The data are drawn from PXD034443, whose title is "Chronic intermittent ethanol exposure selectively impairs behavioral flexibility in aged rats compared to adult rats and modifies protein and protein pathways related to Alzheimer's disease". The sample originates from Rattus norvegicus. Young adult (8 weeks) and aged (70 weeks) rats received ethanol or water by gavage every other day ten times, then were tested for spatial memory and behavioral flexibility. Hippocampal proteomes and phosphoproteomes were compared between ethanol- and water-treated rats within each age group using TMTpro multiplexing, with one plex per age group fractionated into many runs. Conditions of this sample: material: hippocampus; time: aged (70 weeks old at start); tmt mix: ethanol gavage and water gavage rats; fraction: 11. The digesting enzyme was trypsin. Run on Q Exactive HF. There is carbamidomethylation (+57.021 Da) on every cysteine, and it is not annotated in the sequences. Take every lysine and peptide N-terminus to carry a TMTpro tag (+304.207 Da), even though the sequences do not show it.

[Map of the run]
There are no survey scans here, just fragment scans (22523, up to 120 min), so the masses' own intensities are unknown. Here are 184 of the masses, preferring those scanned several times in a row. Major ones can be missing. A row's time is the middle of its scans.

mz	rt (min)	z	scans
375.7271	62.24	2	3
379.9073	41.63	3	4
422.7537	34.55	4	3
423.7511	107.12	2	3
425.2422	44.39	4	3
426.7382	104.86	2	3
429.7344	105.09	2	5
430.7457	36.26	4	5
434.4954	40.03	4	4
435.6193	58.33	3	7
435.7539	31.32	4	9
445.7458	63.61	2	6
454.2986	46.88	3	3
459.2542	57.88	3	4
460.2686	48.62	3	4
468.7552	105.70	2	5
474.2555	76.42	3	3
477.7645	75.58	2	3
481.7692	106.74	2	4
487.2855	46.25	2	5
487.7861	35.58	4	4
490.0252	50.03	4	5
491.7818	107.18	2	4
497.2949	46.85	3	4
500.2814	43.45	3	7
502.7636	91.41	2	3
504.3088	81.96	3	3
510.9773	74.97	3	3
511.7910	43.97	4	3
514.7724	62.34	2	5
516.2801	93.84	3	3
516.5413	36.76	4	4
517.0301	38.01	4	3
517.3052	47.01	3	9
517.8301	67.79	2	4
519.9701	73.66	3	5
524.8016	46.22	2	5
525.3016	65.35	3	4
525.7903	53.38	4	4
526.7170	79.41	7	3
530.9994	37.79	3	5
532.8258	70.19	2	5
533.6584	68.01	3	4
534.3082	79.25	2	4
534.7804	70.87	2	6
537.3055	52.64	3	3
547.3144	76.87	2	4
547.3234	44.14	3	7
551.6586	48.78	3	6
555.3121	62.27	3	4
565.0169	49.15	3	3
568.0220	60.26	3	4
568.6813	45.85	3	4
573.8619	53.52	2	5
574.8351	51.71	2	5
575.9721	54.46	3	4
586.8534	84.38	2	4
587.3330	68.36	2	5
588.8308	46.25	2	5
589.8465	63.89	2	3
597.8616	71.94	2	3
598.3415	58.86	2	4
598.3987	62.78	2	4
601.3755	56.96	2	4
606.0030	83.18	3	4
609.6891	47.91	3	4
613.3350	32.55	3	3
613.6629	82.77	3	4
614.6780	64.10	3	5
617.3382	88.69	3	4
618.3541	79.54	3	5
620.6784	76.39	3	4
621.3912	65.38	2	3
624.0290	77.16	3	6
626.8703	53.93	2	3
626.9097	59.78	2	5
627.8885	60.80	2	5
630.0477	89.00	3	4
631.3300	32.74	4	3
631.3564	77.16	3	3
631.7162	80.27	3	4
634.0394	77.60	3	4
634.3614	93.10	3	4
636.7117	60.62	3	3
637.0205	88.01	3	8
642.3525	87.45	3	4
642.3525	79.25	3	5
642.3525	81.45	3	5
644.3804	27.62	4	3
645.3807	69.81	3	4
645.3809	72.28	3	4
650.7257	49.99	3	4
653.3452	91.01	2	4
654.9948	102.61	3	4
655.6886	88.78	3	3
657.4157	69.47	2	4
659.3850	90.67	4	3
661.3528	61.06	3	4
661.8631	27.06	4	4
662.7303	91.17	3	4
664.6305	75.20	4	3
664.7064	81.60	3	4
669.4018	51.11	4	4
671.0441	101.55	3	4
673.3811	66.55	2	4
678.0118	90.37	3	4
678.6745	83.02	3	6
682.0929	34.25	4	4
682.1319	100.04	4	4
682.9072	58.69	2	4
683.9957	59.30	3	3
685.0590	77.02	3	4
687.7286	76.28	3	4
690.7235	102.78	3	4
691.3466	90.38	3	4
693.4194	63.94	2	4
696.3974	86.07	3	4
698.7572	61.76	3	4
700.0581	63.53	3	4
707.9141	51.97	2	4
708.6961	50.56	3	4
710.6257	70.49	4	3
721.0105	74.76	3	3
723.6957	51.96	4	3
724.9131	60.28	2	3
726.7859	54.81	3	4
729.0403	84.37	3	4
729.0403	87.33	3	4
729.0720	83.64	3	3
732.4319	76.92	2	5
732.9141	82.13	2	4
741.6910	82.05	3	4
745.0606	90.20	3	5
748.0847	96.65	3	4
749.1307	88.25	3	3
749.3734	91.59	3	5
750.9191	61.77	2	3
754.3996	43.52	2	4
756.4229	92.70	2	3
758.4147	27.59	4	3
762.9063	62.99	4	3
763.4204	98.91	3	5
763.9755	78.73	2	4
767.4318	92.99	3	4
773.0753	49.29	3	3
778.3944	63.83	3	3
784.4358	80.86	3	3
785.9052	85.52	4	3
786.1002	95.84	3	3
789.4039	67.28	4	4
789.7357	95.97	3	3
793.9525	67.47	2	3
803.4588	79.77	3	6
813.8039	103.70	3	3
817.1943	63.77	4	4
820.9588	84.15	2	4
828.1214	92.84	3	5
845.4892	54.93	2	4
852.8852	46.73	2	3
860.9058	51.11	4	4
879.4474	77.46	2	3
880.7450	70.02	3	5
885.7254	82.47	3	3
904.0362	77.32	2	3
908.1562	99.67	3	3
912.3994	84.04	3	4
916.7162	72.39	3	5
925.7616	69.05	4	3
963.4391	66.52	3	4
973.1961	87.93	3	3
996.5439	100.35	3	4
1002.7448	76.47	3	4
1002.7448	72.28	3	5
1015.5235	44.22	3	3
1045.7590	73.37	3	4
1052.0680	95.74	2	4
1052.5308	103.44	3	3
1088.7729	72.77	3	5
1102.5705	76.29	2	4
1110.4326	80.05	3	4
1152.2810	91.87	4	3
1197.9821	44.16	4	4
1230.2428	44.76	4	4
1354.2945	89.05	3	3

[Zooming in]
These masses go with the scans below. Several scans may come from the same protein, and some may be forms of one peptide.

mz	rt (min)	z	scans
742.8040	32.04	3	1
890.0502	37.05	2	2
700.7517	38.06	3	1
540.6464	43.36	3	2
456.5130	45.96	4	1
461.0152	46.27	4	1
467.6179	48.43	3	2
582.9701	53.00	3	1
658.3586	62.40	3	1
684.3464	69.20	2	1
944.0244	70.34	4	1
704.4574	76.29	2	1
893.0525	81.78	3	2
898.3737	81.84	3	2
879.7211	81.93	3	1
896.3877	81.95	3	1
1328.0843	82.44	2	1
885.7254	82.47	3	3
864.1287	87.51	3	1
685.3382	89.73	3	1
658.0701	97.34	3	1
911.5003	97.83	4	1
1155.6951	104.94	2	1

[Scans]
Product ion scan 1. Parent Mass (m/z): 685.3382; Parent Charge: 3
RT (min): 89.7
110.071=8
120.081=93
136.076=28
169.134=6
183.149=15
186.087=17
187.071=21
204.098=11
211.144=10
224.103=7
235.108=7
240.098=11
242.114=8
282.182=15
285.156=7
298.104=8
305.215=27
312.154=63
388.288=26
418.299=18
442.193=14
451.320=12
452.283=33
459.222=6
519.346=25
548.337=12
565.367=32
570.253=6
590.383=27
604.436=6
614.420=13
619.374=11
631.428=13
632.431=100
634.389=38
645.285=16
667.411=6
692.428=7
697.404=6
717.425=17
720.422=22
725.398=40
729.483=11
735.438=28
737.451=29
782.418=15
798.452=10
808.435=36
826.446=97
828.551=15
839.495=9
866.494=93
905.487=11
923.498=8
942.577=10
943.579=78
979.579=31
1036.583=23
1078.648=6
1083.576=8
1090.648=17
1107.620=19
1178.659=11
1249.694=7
What it could be:
1) FLCTPLAAACPSGAEQG (0.99)
Peak annotations: b4 826.446, imm F 120.081, b3 725.398, b4-H2O 808.435, b1 452.283, b2 565.367, intact tag 305.215, b6 1036.583, y2-NH3 187.071, b7 1107.620, y2-H2O 186.087, y7 645.285, int. PLA 282.182, int. PSGAE 442.193, b8 1178.659, y2 204.098, b5-H2O 905.487, a4 798.452, b5 923.498, int. PSG 242.114, b9 1249.694, int. PSG-H2O 224.103, int. PSGAEQ 570.253, a3 697.404

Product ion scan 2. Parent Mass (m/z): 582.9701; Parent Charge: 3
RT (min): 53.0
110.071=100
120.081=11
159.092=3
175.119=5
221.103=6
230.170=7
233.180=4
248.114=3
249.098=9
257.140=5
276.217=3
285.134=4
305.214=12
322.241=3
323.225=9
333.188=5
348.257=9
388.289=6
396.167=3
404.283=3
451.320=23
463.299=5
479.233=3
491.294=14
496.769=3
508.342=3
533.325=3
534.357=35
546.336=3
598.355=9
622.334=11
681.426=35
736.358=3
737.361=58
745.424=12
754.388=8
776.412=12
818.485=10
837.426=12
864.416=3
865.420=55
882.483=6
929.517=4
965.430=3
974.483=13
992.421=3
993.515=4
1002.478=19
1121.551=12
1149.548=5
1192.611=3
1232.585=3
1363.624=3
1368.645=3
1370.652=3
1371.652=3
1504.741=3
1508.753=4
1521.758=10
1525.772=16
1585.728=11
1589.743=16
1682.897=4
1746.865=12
What it could be:
1) WMDQHFM[Oxidation]K (0.99)
Peak annotations: imm H 110.071, b3 737.361, b4 865.420, y2-CH4SO 534.357, y3-CH4SO 681.426, y1 451.320, b5 1002.478, b1 491.294, a5 974.483, intact tag 305.214, y3 745.424, a4 837.426, a6 1121.551, imm F 120.081, b2 622.334, y4-CH4SO 818.485, y2 598.355, y4 882.483, b6 1149.548, int. HF-CO 257.140, a1 463.299, int. HF 285.134, y5-NH3 993.515, imm W 159.092, b7-CH4SO 1232.585, y7-CH4SO 1192.611

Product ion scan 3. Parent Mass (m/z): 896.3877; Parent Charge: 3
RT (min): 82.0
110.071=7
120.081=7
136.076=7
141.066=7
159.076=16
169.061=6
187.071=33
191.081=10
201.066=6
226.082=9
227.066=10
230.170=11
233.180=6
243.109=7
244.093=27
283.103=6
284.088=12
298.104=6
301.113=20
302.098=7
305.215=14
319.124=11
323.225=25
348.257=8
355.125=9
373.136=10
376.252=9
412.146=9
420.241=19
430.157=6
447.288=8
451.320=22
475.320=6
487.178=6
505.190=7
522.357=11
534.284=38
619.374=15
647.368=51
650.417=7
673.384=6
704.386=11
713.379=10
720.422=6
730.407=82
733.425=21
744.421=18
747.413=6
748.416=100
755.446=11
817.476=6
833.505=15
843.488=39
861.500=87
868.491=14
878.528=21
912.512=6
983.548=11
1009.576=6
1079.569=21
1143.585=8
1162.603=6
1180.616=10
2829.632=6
What it could be:
1) DNLTLW[Dioxidation]TSENQGDEGDAGEGEN (0.40)
2) anything else (0.60)
Peak annotations: b4 748.416, b5 861.500, b4-H2O 730.407, b3 647.368, b5-H2O 843.488, b2 534.284, int. EG 187.071, y2-H2O 244.093, b6 1079.569, y3-H2O 301.113, b1 420.241, int. EG-CO 159.076, a5 833.505, a3 619.374, intact tag 305.215, y3 319.124, b7 1180.616, int. EGDA 373.136, y5 505.190, y3-NH3 302.098, int. NQ 243.109, y4-H2O 430.157, y5-H2O 487.178, a4 720.422, int. EG-H2O 169.061, b7-H2O 1162.603

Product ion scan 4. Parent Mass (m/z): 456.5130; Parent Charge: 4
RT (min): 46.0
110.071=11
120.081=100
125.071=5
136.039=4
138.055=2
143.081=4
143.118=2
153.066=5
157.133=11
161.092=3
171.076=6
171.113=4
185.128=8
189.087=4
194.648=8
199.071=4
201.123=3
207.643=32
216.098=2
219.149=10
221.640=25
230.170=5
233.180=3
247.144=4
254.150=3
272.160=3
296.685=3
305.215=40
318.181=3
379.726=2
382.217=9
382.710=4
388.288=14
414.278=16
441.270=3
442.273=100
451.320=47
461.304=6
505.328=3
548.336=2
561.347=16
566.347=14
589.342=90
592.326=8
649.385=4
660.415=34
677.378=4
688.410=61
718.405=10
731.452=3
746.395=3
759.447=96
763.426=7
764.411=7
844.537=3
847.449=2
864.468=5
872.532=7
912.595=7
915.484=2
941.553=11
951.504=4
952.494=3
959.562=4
What it could be:
1) HFVALSTNT[Dehydrated]DK (0.85)
2) anything else (0.15)
Peak annotations: imm F 120.081, b1 442.273, b4 759.447, b2 589.342, b3 688.410, y1 451.320, intact tag 305.215, a3 660.415, b1 2+ 221.640, a1 414.278, a2 561.347, y2 566.347, b6-H2O 941.553, int. AL-CO 157.133, imm H 110.071, int. FV-CO 219.149, y4 2+ 382.217, int. AL 185.128, b5 872.532, y4 763.426, int. T[Dehydrated]D-CO 171.076, y5 864.468, y3 649.385, int. VA 171.113, y6 951.504, int. ST 189.087, int. T[Dehydrated]D 199.071, b6 959.562, int. FV 247.144, int. ST-CO 161.092, a5 844.537, int. ALS-H2O 254.150, a4 731.452, int. LS 201.123, int. ALS 272.160, y4-NH3 746.395, int. FVA 318.181, int. VA-CO 143.118, y2-H2O 548.336, int. TN 216.098, y5-NH3 847.449

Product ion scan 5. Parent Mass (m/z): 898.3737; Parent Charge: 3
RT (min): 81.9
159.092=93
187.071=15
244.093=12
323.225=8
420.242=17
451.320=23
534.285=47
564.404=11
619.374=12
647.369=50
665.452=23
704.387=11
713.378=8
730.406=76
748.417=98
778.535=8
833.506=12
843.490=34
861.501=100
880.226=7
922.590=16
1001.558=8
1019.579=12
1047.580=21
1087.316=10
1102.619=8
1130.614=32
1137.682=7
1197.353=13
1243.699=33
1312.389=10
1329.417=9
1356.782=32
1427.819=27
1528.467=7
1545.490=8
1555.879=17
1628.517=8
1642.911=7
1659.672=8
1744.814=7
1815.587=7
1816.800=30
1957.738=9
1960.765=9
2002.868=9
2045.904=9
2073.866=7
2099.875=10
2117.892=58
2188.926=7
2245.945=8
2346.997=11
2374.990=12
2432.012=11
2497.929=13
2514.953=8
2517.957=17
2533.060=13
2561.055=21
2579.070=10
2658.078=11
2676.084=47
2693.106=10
What it could be:
1) DNLTLWTSENQGDEGDAGEGEN with a calcium ion in place of two protons (+37.947 Da) (unlocalised) (0.90)
Peak annotations: b5 861.501, b4 748.417, imm W 159.092, b4-H2O 730.406, b16 2117.892, b3 647.369, b2 534.285, b5-H2O 843.490, b7-H2O 1130.614, b13 1816.800, b21 2561.055, b6 1047.580, b1 420.242, int. EG 187.071, a21 2533.060, y12-H2O 1197.353, y2-H2O 244.093, a3 619.374, a5 833.506, a6 1019.579, b19 2374.990, a19 2346.997, b20 2432.012, y13-NH3 1312.389, precursor 2693.106, b16-H2O 2099.875, y11 1087.316, y13 1329.417, b15 2002.868, b18 2245.945, y16-H2O 1628.517, y15 1545.490, y15-NH3 1528.467, y17-NH3 1815.587, b17 2188.926

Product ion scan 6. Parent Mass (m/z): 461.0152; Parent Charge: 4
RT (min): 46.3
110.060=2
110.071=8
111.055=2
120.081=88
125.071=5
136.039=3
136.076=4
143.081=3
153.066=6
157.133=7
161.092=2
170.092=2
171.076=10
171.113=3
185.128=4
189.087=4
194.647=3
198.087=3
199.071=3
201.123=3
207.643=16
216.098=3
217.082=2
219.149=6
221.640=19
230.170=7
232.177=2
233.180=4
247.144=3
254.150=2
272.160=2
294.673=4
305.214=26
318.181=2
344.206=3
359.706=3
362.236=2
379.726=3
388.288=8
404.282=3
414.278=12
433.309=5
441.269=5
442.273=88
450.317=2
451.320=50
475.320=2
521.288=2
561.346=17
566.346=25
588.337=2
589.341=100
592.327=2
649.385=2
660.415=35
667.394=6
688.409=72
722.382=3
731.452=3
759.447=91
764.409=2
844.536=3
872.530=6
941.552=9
Compared with scan 4, this peptide measures about 18.01 Da heavier. Recurring here: scan 4's b1, b1 2+, b2, b3, b4, b5, y1 and y2. Moved by the same mass: that scan's y3 to 667.394.
What it could be:
1) HFVALSTNTDK (0.99)
Peak annotations: b2 589.341, b4 759.447, b1 442.273, imm F 120.081, b3 688.409, y1 451.320, a3 660.415, intact tag 305.214, y2 566.346, b1 2+ 221.640, a2 561.346, a1 414.278, int. ST-H2O 171.076, b6-H2O 941.552, imm H 110.071, int. AL-CO 157.133, y3 667.394, b5 872.530, int. FV-CO 219.149, y1-H2O 433.309, int. AL 185.128, int. ST 189.087, int. TN-H2O 198.087, int. LS 201.123, a4 731.452, int. TD-H2O 199.071, int. TN 216.098, int. FV 247.144, a5 844.536, int. VA 171.113, int. TD 217.082, int. ALS-H2O 254.150, int. ST-CO 161.092, y3-H2O 649.385, int. FVA 318.181, int. ALS 272.160, y4-NH3 764.409

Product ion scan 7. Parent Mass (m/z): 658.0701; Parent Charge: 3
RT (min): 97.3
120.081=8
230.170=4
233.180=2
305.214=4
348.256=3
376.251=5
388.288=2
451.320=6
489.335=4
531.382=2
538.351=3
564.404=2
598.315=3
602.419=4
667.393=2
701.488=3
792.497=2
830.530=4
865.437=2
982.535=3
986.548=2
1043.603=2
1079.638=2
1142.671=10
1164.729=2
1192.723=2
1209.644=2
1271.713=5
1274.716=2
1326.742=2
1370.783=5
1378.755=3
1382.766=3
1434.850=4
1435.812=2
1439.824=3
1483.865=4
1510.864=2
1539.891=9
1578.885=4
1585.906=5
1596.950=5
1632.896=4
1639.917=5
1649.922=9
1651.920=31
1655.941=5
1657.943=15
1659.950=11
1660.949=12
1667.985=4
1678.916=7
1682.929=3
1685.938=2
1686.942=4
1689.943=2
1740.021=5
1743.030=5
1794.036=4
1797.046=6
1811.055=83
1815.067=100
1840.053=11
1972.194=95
What it could be: unidentified

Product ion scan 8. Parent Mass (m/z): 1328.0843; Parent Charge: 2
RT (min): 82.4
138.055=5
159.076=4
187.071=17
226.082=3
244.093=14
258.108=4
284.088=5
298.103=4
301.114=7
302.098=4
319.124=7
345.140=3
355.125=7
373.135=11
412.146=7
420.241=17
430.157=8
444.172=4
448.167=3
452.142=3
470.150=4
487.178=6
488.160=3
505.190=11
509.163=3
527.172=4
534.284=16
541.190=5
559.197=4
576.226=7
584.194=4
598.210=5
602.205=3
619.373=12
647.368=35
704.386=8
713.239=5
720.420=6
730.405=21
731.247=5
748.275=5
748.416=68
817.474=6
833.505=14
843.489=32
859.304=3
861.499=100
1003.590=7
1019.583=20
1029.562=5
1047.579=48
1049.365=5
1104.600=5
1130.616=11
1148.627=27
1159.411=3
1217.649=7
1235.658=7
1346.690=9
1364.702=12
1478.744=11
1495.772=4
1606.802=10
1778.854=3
Compared with scan 5, the neutral mass is about 37.95 Da lighter. The peaks in common include that scan's b1, b2, b3, b4, b5 and b6. Moved by the same mass: that scan's b13 to 1778.854, y11 to 1049.365.
What it could be:
1) DNLTLWTSENQGDEGDAGEGEN (0.99)
Peak annotations: b5 861.499, b4 748.416, b6 1047.579, b3 647.368, b5-H2O 843.489, b7 1148.627, b4-H2O 730.405, a6 1019.583, b1 420.241, int. EG 187.071, b2 534.284, a5 833.505, y2-H2O 244.093, a3 619.373, b9 1364.702, b10 1478.744, b7-H2O 1130.616, int. EGDA 373.135, y5 505.190, b11 1606.802, b9-H2O 1346.690, y4-H2O 430.157, y6 576.226, y3-H2O 301.114, b8-H2O 1217.649, y3 319.124, b8 1235.658, y5-H2O 487.178, a4 720.420, y8 748.275, y11 1049.365, b6-H2O 1029.562, y8-NH3 731.247, y3-NH3 302.098, int. EG-CO 159.076, y6-NH3 559.197, int. AGE 258.108, b13 1778.854, y12-H2O 1159.411, y5-NH3 488.160, y4 448.167, y9-H2O 859.304

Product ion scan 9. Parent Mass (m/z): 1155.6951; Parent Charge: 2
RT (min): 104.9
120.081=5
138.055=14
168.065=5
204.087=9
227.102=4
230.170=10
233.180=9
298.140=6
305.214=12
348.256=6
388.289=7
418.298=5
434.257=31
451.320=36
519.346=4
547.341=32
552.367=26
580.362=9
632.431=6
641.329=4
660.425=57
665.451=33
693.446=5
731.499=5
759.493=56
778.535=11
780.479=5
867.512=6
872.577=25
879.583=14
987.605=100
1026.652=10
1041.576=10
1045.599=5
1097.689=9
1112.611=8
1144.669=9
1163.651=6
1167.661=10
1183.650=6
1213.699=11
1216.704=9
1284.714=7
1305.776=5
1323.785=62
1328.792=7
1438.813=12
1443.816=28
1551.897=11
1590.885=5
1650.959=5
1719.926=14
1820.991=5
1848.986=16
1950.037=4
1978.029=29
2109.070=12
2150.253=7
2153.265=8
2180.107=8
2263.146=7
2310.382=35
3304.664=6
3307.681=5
What it could be:
1) ELLVLDPEAFTILTK (0.99)
Peak annotations: b6 987.605, y9 1323.785, b3 660.425, b4 759.493, y1 451.320, precursor 2310.382, y3 665.451, b2 547.341, b1 434.257, y2 552.367, b5 872.577, y5 879.583, intact tag 305.214, y10 1438.813, y11 1551.897, y4 778.535, b8 1213.699, y6 1026.652, y7 1097.689, a3 632.431, int. PEA 298.140, y9-H2O 1305.776, y12 1650.959, imm F 120.081, a4 731.499, int. PE 227.102, a2 519.346

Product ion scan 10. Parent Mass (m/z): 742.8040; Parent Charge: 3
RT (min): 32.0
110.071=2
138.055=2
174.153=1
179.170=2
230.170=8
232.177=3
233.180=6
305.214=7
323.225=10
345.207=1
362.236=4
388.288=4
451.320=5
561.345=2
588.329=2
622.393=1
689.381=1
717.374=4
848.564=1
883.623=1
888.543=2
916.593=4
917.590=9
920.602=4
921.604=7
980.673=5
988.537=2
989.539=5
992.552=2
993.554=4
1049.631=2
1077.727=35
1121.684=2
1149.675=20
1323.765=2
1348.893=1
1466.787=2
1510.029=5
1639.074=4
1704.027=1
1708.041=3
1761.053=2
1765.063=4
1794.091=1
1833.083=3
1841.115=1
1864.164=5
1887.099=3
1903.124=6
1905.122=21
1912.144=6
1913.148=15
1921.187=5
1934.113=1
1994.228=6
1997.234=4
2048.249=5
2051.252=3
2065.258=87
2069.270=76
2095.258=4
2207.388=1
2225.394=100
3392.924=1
What it could be:
1) GPEEKPPKK (0.99)
Peak annotations: y4 1077.727, b5 1149.675, intact tag 305.214, y5 1510.029, y1 451.320, y3 980.673, y6 1639.074, b4 717.374, b1 362.236, a5 1121.684, b3 588.329, b8 2+ 888.543, y2 883.623, a4 689.381, y8 3+ 622.393

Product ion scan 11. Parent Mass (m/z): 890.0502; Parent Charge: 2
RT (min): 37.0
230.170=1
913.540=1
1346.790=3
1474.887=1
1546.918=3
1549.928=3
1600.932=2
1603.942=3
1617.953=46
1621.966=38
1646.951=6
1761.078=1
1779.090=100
What it could be:
1) KELQAAGK, carrying a sodium ion in place of a proton (+21.982 Da) at an undetermined site (0.40)
2) anything else (0.60)
Peak annotations: precursor 1779.090

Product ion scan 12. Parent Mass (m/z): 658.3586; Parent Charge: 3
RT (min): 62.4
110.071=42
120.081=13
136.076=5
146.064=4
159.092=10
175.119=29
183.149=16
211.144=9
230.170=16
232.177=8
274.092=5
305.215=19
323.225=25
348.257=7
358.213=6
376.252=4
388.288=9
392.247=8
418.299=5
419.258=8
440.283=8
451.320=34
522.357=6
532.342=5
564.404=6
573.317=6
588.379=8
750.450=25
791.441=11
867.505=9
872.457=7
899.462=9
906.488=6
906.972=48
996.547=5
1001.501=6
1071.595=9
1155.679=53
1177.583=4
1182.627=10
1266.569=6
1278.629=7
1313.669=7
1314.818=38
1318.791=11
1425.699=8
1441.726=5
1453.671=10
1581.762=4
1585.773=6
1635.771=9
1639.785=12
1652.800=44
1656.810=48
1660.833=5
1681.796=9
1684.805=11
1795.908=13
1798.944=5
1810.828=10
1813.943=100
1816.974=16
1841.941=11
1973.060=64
What it could be:
1) NLQMWEEMKR (0.90)
Peak annotations: precursor 1973.060, y1 175.119, intact tag 305.215, b4 791.441, imm W 159.092, y6 1182.627, y4 867.505, b1 419.258, y7 1313.669, b2 532.342, y8 1441.726, b9 1798.944, y5 996.547

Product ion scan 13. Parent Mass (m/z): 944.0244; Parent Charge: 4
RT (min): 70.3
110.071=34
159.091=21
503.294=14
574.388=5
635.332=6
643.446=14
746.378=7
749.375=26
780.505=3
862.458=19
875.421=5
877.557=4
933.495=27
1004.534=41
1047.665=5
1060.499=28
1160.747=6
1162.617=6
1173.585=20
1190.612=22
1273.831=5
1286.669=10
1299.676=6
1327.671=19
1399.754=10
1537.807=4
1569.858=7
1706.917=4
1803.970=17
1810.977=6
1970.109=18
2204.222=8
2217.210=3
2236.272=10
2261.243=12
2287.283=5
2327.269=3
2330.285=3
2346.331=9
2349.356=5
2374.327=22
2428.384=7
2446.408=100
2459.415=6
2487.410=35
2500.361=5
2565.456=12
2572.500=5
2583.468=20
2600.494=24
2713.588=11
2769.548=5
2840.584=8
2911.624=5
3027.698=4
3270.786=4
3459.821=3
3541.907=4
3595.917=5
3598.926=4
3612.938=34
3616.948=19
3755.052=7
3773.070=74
What it could be:
1) GSGENLAAWHPIKPHGILILGQEQDTLGGR (0.99)
Peak annotations: y20 2446.408, precursor 3773.070, b8 1004.534, b18 2487.410, imm H 110.071, y10 1060.499, b7 933.495, b5 749.375, b19 2600.494, b9 1190.612, b17 2374.327, imm W 159.091, y11 1173.585, y21 2583.468, b6 862.458, b10 1327.671, b13 1970.109, y17 1803.970, int. PIK 643.446, y5 503.294, y21-H2O 2565.456, b16 2261.243, b20 2713.588, y12 1286.669, y18 2236.272, y13 1399.754, a17 2346.331, y23 2840.584, b15 2204.222, y20-H2O 2428.384, y15 1569.858, y7 746.378, a10 1299.676, a18 2459.415, b4 635.332, a9 1162.617, y19 2349.356, a19 2572.500, y24 2911.624, y22 2769.548, y8 875.421, int. PIKPH 877.557, b25 3270.786, b12 1537.807, b23 3027.698, y16 1706.917, int. HPIK 780.505

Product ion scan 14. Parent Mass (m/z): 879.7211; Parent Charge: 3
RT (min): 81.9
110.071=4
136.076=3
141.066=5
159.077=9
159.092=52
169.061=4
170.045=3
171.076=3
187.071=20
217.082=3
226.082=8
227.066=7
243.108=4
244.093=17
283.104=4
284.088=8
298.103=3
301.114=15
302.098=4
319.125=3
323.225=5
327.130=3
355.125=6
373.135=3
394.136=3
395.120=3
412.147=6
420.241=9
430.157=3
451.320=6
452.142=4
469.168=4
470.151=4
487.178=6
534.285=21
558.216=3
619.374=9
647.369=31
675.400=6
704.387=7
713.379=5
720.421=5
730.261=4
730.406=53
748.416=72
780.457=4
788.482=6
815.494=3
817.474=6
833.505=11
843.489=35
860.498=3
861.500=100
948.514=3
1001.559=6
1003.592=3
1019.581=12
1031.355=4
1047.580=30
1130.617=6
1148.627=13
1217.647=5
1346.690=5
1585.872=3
Relative to scan 8, the neutral mass is about 18.01 Da lighter. Shared peaks include that scan's b1, b2, b3, b4, b5, b6 and b7. Shifted by that mass: scan 8's y3 to 301.114, y4 to 430.157, y5 to 487.178, y6 to 558.216, y8 to 730.261.
What it could be:
1) DNLTLWTSENQGDEGDAGEGE[Dehydrated]N (0.90)
Peak annotations: b5 861.500, b4 748.416, b4-H2O 730.406, imm W 159.092, b5-H2O 843.489, b3 647.369, b6 1047.580, b2 534.285, int. EG 187.071, y2 244.093, y3 301.114, b7 1148.627, a6 1019.581, a5 833.505, int. EG-CO 159.077, a3 619.374, b1 420.241, y3-NH3 284.088, y2-H2O 226.082, y2-NH3 227.066, b7-H2O 1130.617, y4-H2O 412.147, int. GEGE[Dehydrated] 355.125, y5 487.178, int. GE[Dehydrated]-CO 141.066, b8-H2O 1217.647, b9-H2O 1346.690, a4 720.421, y3-H2O 283.104, int. GDE 302.098, int. GE[Dehydrated] 169.061, y8 730.261, y5-NH3 470.151, y11 1031.355, y5-H2O 469.168, int. NQ 243.108, y4 430.157, int. EGE[Dehydrated] 298.103, int. SE 217.082, int. EGDA 373.135, y6 558.216

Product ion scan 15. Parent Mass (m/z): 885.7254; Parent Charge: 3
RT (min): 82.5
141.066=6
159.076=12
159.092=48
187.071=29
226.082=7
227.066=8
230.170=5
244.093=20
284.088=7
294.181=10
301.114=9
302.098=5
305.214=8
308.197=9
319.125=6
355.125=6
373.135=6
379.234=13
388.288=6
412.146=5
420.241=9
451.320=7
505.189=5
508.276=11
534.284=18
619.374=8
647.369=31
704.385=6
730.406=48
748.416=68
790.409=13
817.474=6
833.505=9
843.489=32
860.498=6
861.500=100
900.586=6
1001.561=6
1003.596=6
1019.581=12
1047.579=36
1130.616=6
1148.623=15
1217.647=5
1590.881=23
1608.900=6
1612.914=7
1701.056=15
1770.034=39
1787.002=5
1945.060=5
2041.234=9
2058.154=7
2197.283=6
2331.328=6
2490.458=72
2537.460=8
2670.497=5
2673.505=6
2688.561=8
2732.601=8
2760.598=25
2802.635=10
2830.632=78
Same neutral mass as scan 8, in a different charge state and at about the same time. The peaks in common include scan 8's b2, b3, b4, b5, b6, b7, y3 and y5.
What it could be:
1) DNLTLWTSENQGDEGDAGEGEN (0.90)
Peak annotations: b5 861.500, b4 748.416, imm W 159.092, b4-H2O 730.406, b6 1047.579, b5-H2O 843.489, b3 647.369, int. EG 187.071, y2-H2O 244.093, b2 534.284, b7 1148.623, a6 1019.581, int. EG-CO 159.076, y3-H2O 301.114, a5 833.505, b1 420.241, a3 619.374, intact tag 305.214, y3 319.125, int. EGDA 373.135, b7-H2O 1130.616, b8-H2O 1217.647, y3-NH3 302.098, y5 505.189

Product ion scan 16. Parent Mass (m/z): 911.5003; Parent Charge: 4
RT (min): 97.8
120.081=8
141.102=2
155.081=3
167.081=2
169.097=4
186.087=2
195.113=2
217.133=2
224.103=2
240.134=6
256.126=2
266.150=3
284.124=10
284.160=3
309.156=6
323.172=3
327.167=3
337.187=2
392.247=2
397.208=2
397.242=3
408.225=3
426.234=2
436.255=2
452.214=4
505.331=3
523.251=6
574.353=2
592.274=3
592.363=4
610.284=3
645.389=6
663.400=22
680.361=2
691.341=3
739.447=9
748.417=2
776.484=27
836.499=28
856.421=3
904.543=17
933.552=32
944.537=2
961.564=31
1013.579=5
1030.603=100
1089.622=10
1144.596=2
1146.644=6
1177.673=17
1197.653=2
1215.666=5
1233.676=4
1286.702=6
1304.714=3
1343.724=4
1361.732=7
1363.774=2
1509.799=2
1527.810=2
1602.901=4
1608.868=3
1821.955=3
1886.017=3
What it could be:
1) SLSALQGAGGSAGPSVLPGEPAASVFPPPPGPLLSR (0.99)
Peak annotations: y10 1030.603, y9 933.552, b7 961.564, y8 836.499, b5 776.484, b4 663.400, b6 904.543, y11 1177.673, b9 1089.622, int. PGE 284.124, y7 739.447, imm F 120.081, b13 1361.732, b4-H2O 645.389, int. PGEPAA 523.251, b10 1146.644, int. PAA 240.134, b12-H2O 1286.702, y10-NH3 1013.579, b11-H2O 1215.666, b11 1233.676, int. PGEPA 452.214, b3 592.363, b13-H2O 1343.724, y16 1602.901, int. PA 169.097, b12 1304.714, b2 505.331, int. PSV 284.160, int. GP 155.081, int. PSV-H2O 266.150, y19 1886.017, int. PAAS 327.167, int. PSVL 397.242, y13 1363.774, int. QG 186.087, b7-NH3 944.537, int. PP 195.113, int. PA-CO 141.102, int. LPGE 397.208, b3-H2O 574.353, b1 392.247, int. PAASV 426.234, b15-H2O 1527.810

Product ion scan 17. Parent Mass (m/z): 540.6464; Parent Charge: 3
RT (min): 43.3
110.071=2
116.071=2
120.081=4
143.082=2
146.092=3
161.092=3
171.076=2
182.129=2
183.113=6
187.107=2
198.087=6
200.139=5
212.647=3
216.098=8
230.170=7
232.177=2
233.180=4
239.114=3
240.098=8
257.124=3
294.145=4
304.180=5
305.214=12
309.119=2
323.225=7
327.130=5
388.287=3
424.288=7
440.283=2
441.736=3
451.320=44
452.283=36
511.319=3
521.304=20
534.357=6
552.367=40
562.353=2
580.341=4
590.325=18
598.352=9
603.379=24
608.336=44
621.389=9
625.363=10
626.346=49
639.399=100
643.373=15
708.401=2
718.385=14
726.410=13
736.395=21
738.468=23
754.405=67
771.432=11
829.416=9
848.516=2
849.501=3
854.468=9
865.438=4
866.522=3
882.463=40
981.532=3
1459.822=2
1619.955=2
What it could be:
1) FSSQQVSTK (0.99)
Peak annotations: y3 639.399, b4 754.405, b3 626.346, b3-H2O 608.336, y1 451.320, b5 882.463, y2 552.367, b1 452.283, y4 738.468, b4-H2O 736.395, b2-H2O 521.304, a4 726.410, intact tag 305.214, a5 854.468, y3-H2O 621.389, a3 598.352, int. SQ 216.098, a1 424.288, int. SQ-H2O 198.087, y2-H2O 534.357, b5-NH3 865.438, imm F 120.081, b6 981.532, a2 511.319, y5-NH3 849.501, int. QQ 257.124, y5 866.522, int. VS 187.107, y5-H2O 848.516

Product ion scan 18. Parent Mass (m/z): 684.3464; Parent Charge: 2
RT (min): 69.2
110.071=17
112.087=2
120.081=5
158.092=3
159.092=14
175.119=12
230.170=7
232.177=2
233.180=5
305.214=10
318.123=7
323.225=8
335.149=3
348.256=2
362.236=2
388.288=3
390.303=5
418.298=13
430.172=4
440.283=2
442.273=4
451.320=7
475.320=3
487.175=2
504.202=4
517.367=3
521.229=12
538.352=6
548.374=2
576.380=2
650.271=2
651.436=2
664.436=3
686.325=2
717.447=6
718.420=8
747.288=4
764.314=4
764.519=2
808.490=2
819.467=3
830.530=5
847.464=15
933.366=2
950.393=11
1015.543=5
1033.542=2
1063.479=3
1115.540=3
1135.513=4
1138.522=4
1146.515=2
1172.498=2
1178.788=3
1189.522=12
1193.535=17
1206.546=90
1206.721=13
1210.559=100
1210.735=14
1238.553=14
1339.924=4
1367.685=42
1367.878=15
What it could be:
1) LWNEWCR (0.99)
Peak annotations: precursor 1367.685, b4 847.464, imm W 159.092, b1 418.298, y3 521.229, y1 175.119, y6 950.393, intact tag 305.214, b3 718.420, y2-NH3 318.123, a1 390.303, int. WNE 430.172, y5 764.314, y5-NH3 747.288, y3-NH3 504.202, a4 819.467, y1-NH3 158.092, y2 335.149, y4 650.271, imm R-NH3 112.087, y6-NH3 933.366, b5 1033.542, a2 576.380

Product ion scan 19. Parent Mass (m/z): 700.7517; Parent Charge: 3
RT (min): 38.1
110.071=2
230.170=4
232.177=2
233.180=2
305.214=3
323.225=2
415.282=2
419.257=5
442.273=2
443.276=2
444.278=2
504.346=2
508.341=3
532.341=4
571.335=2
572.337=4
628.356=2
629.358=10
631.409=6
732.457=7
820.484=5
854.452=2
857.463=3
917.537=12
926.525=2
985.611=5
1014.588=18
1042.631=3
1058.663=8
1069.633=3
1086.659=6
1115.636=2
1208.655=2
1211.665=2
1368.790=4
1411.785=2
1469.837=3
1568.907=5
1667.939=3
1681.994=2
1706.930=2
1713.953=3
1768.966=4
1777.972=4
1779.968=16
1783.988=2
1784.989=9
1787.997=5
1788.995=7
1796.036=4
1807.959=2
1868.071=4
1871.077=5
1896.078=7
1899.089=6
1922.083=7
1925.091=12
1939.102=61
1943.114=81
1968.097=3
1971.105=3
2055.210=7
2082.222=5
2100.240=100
What it could be:
1) NIVTPRTPPPSQGK (0.99)
Peak annotations: precursor 2100.240, y7 1014.588, y6 917.537, a7 1058.663, b4 732.457, b3 631.409, b7 1086.659, b6 985.611, y5 820.484, y12 1568.907, b1 419.257, y10 1368.790, b2 532.341, intact tag 305.214, y11 1469.837, b7-NH3 1069.633, y2 508.341, y13 1681.994, y8 1115.636, a2 504.346

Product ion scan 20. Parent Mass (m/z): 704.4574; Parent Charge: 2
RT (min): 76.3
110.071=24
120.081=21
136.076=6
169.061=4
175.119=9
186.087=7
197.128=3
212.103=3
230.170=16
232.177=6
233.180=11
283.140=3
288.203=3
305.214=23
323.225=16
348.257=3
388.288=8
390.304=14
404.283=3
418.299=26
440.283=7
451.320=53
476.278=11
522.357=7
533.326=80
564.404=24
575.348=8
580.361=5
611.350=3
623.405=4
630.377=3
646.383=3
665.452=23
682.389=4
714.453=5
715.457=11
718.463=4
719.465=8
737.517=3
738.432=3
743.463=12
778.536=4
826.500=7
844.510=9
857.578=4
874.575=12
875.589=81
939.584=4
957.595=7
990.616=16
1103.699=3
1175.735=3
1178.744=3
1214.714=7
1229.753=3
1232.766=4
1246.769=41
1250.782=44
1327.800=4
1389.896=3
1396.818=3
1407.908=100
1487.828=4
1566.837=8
What it could be:
1) IDPLTLK (0.99)
Peak annotations: precursor 1407.908, y5 875.589, b2 533.326, y1 451.320, b1 418.299, y2 564.404, y3 665.452, intact tag 305.214, y6 990.616, a1 390.304, b4 743.463, b5 844.510, b6 957.595, b5-H2O 826.500, y5-H2O 857.578, y4 778.536, b6-H2O 939.584, b3 630.377

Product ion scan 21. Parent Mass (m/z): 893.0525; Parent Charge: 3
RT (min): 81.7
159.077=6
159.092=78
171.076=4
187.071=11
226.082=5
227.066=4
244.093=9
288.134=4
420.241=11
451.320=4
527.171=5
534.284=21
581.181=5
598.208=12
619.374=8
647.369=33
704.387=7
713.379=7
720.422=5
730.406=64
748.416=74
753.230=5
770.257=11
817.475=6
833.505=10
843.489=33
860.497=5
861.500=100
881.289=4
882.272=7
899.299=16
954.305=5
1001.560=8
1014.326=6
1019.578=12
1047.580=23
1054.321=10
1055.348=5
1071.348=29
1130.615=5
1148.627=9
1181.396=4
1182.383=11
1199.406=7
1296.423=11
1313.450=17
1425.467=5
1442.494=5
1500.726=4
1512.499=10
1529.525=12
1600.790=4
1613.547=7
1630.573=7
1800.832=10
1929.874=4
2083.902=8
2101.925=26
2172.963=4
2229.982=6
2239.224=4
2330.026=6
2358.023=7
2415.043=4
Relative to scan 15, the neutral mass is about 21.98 Da heavier. The peaks in common include that scan's b1, b2, b3, b4, b5, b6 and b7. Shifted by that mass: that scan's y5 to 527.171.
What it could be:
1) DNLTLWTSENQGDEGDAGEGEN + a sodium ion in place of a proton (+21.982 Da) (site open) (0.90)
Peak annotations: b5 861.500, imm W 159.092, b4 748.416, b4-H2O 730.406, b3 647.369, b5-H2O 843.489, y11 1071.348, b6 1047.580, b2 534.284, y13 1313.450, y9 899.299, y15 1529.525, y6 598.208, a6 1019.578, y13-NH3 1296.423, b1 420.241, y8 770.257, int. EG 187.071, y12-NH3 1182.383, y15-NH3 1512.499, y11-NH3 1054.321, a5 833.505, int. EN 244.093, b7 1148.627, a3 619.374, y9-NH3 882.272, y16-NH3 1613.547, y16 1630.573, y12 1199.406, int. EG-CO 159.077, y10 1014.326, a4 720.422, y14 1442.494, int. EN-H2O 226.082, b7-H2O 1130.615, y14-NH3 1425.467, y5 527.171, y6-NH3 581.181, y8-NH3 753.230, y9-H2O 881.289, y12-H2O 1181.396, int. WT 288.134

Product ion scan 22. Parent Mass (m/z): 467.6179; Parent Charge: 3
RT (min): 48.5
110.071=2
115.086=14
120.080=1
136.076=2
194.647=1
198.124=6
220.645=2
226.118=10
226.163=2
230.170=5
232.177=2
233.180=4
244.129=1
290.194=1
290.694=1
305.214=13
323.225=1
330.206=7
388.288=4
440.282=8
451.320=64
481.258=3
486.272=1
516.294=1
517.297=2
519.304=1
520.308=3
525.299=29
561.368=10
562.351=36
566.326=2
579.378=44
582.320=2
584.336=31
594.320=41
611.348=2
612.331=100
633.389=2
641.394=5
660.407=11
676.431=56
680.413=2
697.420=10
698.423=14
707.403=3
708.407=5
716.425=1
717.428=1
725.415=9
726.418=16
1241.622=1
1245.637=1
What it could be:
1) YGSLPQK (0.95)
Peak annotations: b3 612.331, y1 451.320, y3 676.431, y2 579.378, b3-H2O 594.320, y2-NH3 562.351, a3 584.336, b2 525.299, intact tag 305.214, int. PQ 226.118, y2-H2O 561.368, a4 697.420, b4 725.415, a1 440.282, y3-NH3 2+ 330.206, int. PQ-CO 198.124, b4-H2O 707.403, imm Y 136.076, y1 2+ 226.163, y2 2+ 290.194

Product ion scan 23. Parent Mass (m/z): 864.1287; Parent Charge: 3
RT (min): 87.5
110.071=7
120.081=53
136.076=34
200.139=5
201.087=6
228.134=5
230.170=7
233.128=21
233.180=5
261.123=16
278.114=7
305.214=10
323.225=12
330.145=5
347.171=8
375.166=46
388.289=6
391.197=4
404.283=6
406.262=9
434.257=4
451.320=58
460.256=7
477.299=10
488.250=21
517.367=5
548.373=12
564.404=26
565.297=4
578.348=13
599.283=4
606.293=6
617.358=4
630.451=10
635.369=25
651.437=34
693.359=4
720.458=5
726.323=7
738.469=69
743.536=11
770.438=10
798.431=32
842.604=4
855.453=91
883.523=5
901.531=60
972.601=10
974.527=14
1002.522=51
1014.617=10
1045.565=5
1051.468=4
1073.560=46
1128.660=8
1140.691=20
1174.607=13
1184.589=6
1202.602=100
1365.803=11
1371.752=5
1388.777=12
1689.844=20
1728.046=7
What it could be:
1) TATGYGFAEPYNLYSSLK (0.99)
Peak annotations: b9 1202.602, b6 855.453, y4 738.469, y5 901.531, y1 451.320, imm F 120.081, b7 1002.522, int. PYN 375.166, b8 1073.560, y3 651.437, imm Y 136.076, b5 798.431, y2 564.404, b4 635.369, int. PYNL 488.250, int. PY-CO 233.128, b13 1689.844, int. PY 261.123, a7 974.527, b3 578.348, a9 1174.607, y9 1388.777, y6 1014.617, a5 770.438, b2 477.299, intact tag 305.214, b1 406.262, y7 1128.660, int. YN 278.114, int. AE 201.087, b9-H2O 1184.589, a8 1045.565, int. NL 228.134, y4-H2O 720.458, y9-NH3 1371.752, y5-H2O 883.523, int. NL-CO 200.139, b4-H2O 617.358, int. YNL 391.197

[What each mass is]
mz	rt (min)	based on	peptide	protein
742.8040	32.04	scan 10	GPEEKPPKK	Psip1
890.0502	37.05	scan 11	KELQAAGK plus a sodium ion in place of a proton (+21.982 Da), site not determined (only a guess)	Gpi, if the peptide is right
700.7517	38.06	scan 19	NIVTPRTPPPSQGK	Mbp
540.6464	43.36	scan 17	FSSQQVSTK	Psip1
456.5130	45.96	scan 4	HFVALSTNT[Dehydrated]DK	Gpi
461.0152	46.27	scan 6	HFVALSTNTDK	Gpi
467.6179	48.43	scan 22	YGSLPQK	Mbp
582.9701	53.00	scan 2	WMDQHFM[Oxidation]K	Gpi
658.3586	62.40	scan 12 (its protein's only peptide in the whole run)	NLQMWEEMKR	Eprs1 (rests on one peptide)
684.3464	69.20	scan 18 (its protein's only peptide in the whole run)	LWNEWCR	Psmg1 (rests on one peptide)
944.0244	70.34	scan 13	GSGENLAAWHPIKPHGILILGQEQDTLGGR	Nptxr
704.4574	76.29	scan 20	IDPLTLK	Bbs1
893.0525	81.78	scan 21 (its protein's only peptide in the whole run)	DNLTLWTSENQGDEGDAGEGEN with a sodium ion in place of a proton (+21.982 Da) (unlocalised)	Ywhab (rests on one peptide)
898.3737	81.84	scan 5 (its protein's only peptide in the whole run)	DNLTLWTSENQGDEGDAGEGEN + a calcium ion in place of two protons (+37.947 Da) (site open)	Ywhab (rests on one peptide)
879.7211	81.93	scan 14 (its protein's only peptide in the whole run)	DNLTLWTSENQGDEGDAGEGE[Dehydrated]N	Ywhab (rests on one peptide)
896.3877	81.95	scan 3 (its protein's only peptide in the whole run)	DNLTLW[Dioxidation]TSENQGDEGDAGEGEN (only a guess)	Ywhab, if the peptide is right (rests on one peptide)
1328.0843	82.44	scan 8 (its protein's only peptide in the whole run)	DNLTLWTSENQGDEGDAGEGEN	Ywhab (rests on one peptide)
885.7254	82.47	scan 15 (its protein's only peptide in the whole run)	DNLTLWTSENQGDEGDAGEGEN	Ywhab (rests on one peptide)
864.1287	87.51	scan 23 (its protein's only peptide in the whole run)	TATGYGFAEPYNLYSSLK	Pik3r1 (rests on one peptide)
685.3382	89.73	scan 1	FLCTPLAAACPSGAEQG	Nptxr
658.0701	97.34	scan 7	unknown	-
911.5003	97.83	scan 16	SLSALQGAGGSAGPSVLPGEPAASVFPPPPGPLLSR	Nptxr
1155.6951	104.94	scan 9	ELLVLDPEAFTILTK	Bbs1

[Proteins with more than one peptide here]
- Scans 1, 13 and 16: 3 peptides of Neuronal pentraxin receptor (Nptxr, O35764). These scans cover residues 57-109 and 397-426 of its 494 residues.
- Scans 2, 4 and 6: 2 peptides of Glucose-6-phosphate isomerase (Gpi, Q6P6V0). These scans cover residues 242-252 and 302-309 of its 558 residues. Scan 11 may belong here too.
- Scans 9 and 20: 2 peptides of BBSome complex member BBS1 (Bbs1, A6HZ05). These scans cover residues 148-154 and 228-242 of its 594 residues.
- Scans 10 and 17: 2 peptides of PC4 and SFRS1-interacting protein (Psip1, Q812D1). These scans cover residues 92-100 and 220-228 of its 528 residues.
- Scans 19 and 22: 2 peptides of Myelin basic protein (Mbp, P02688). These scans cover residues 94-100 and 116-129 of its 195 residues.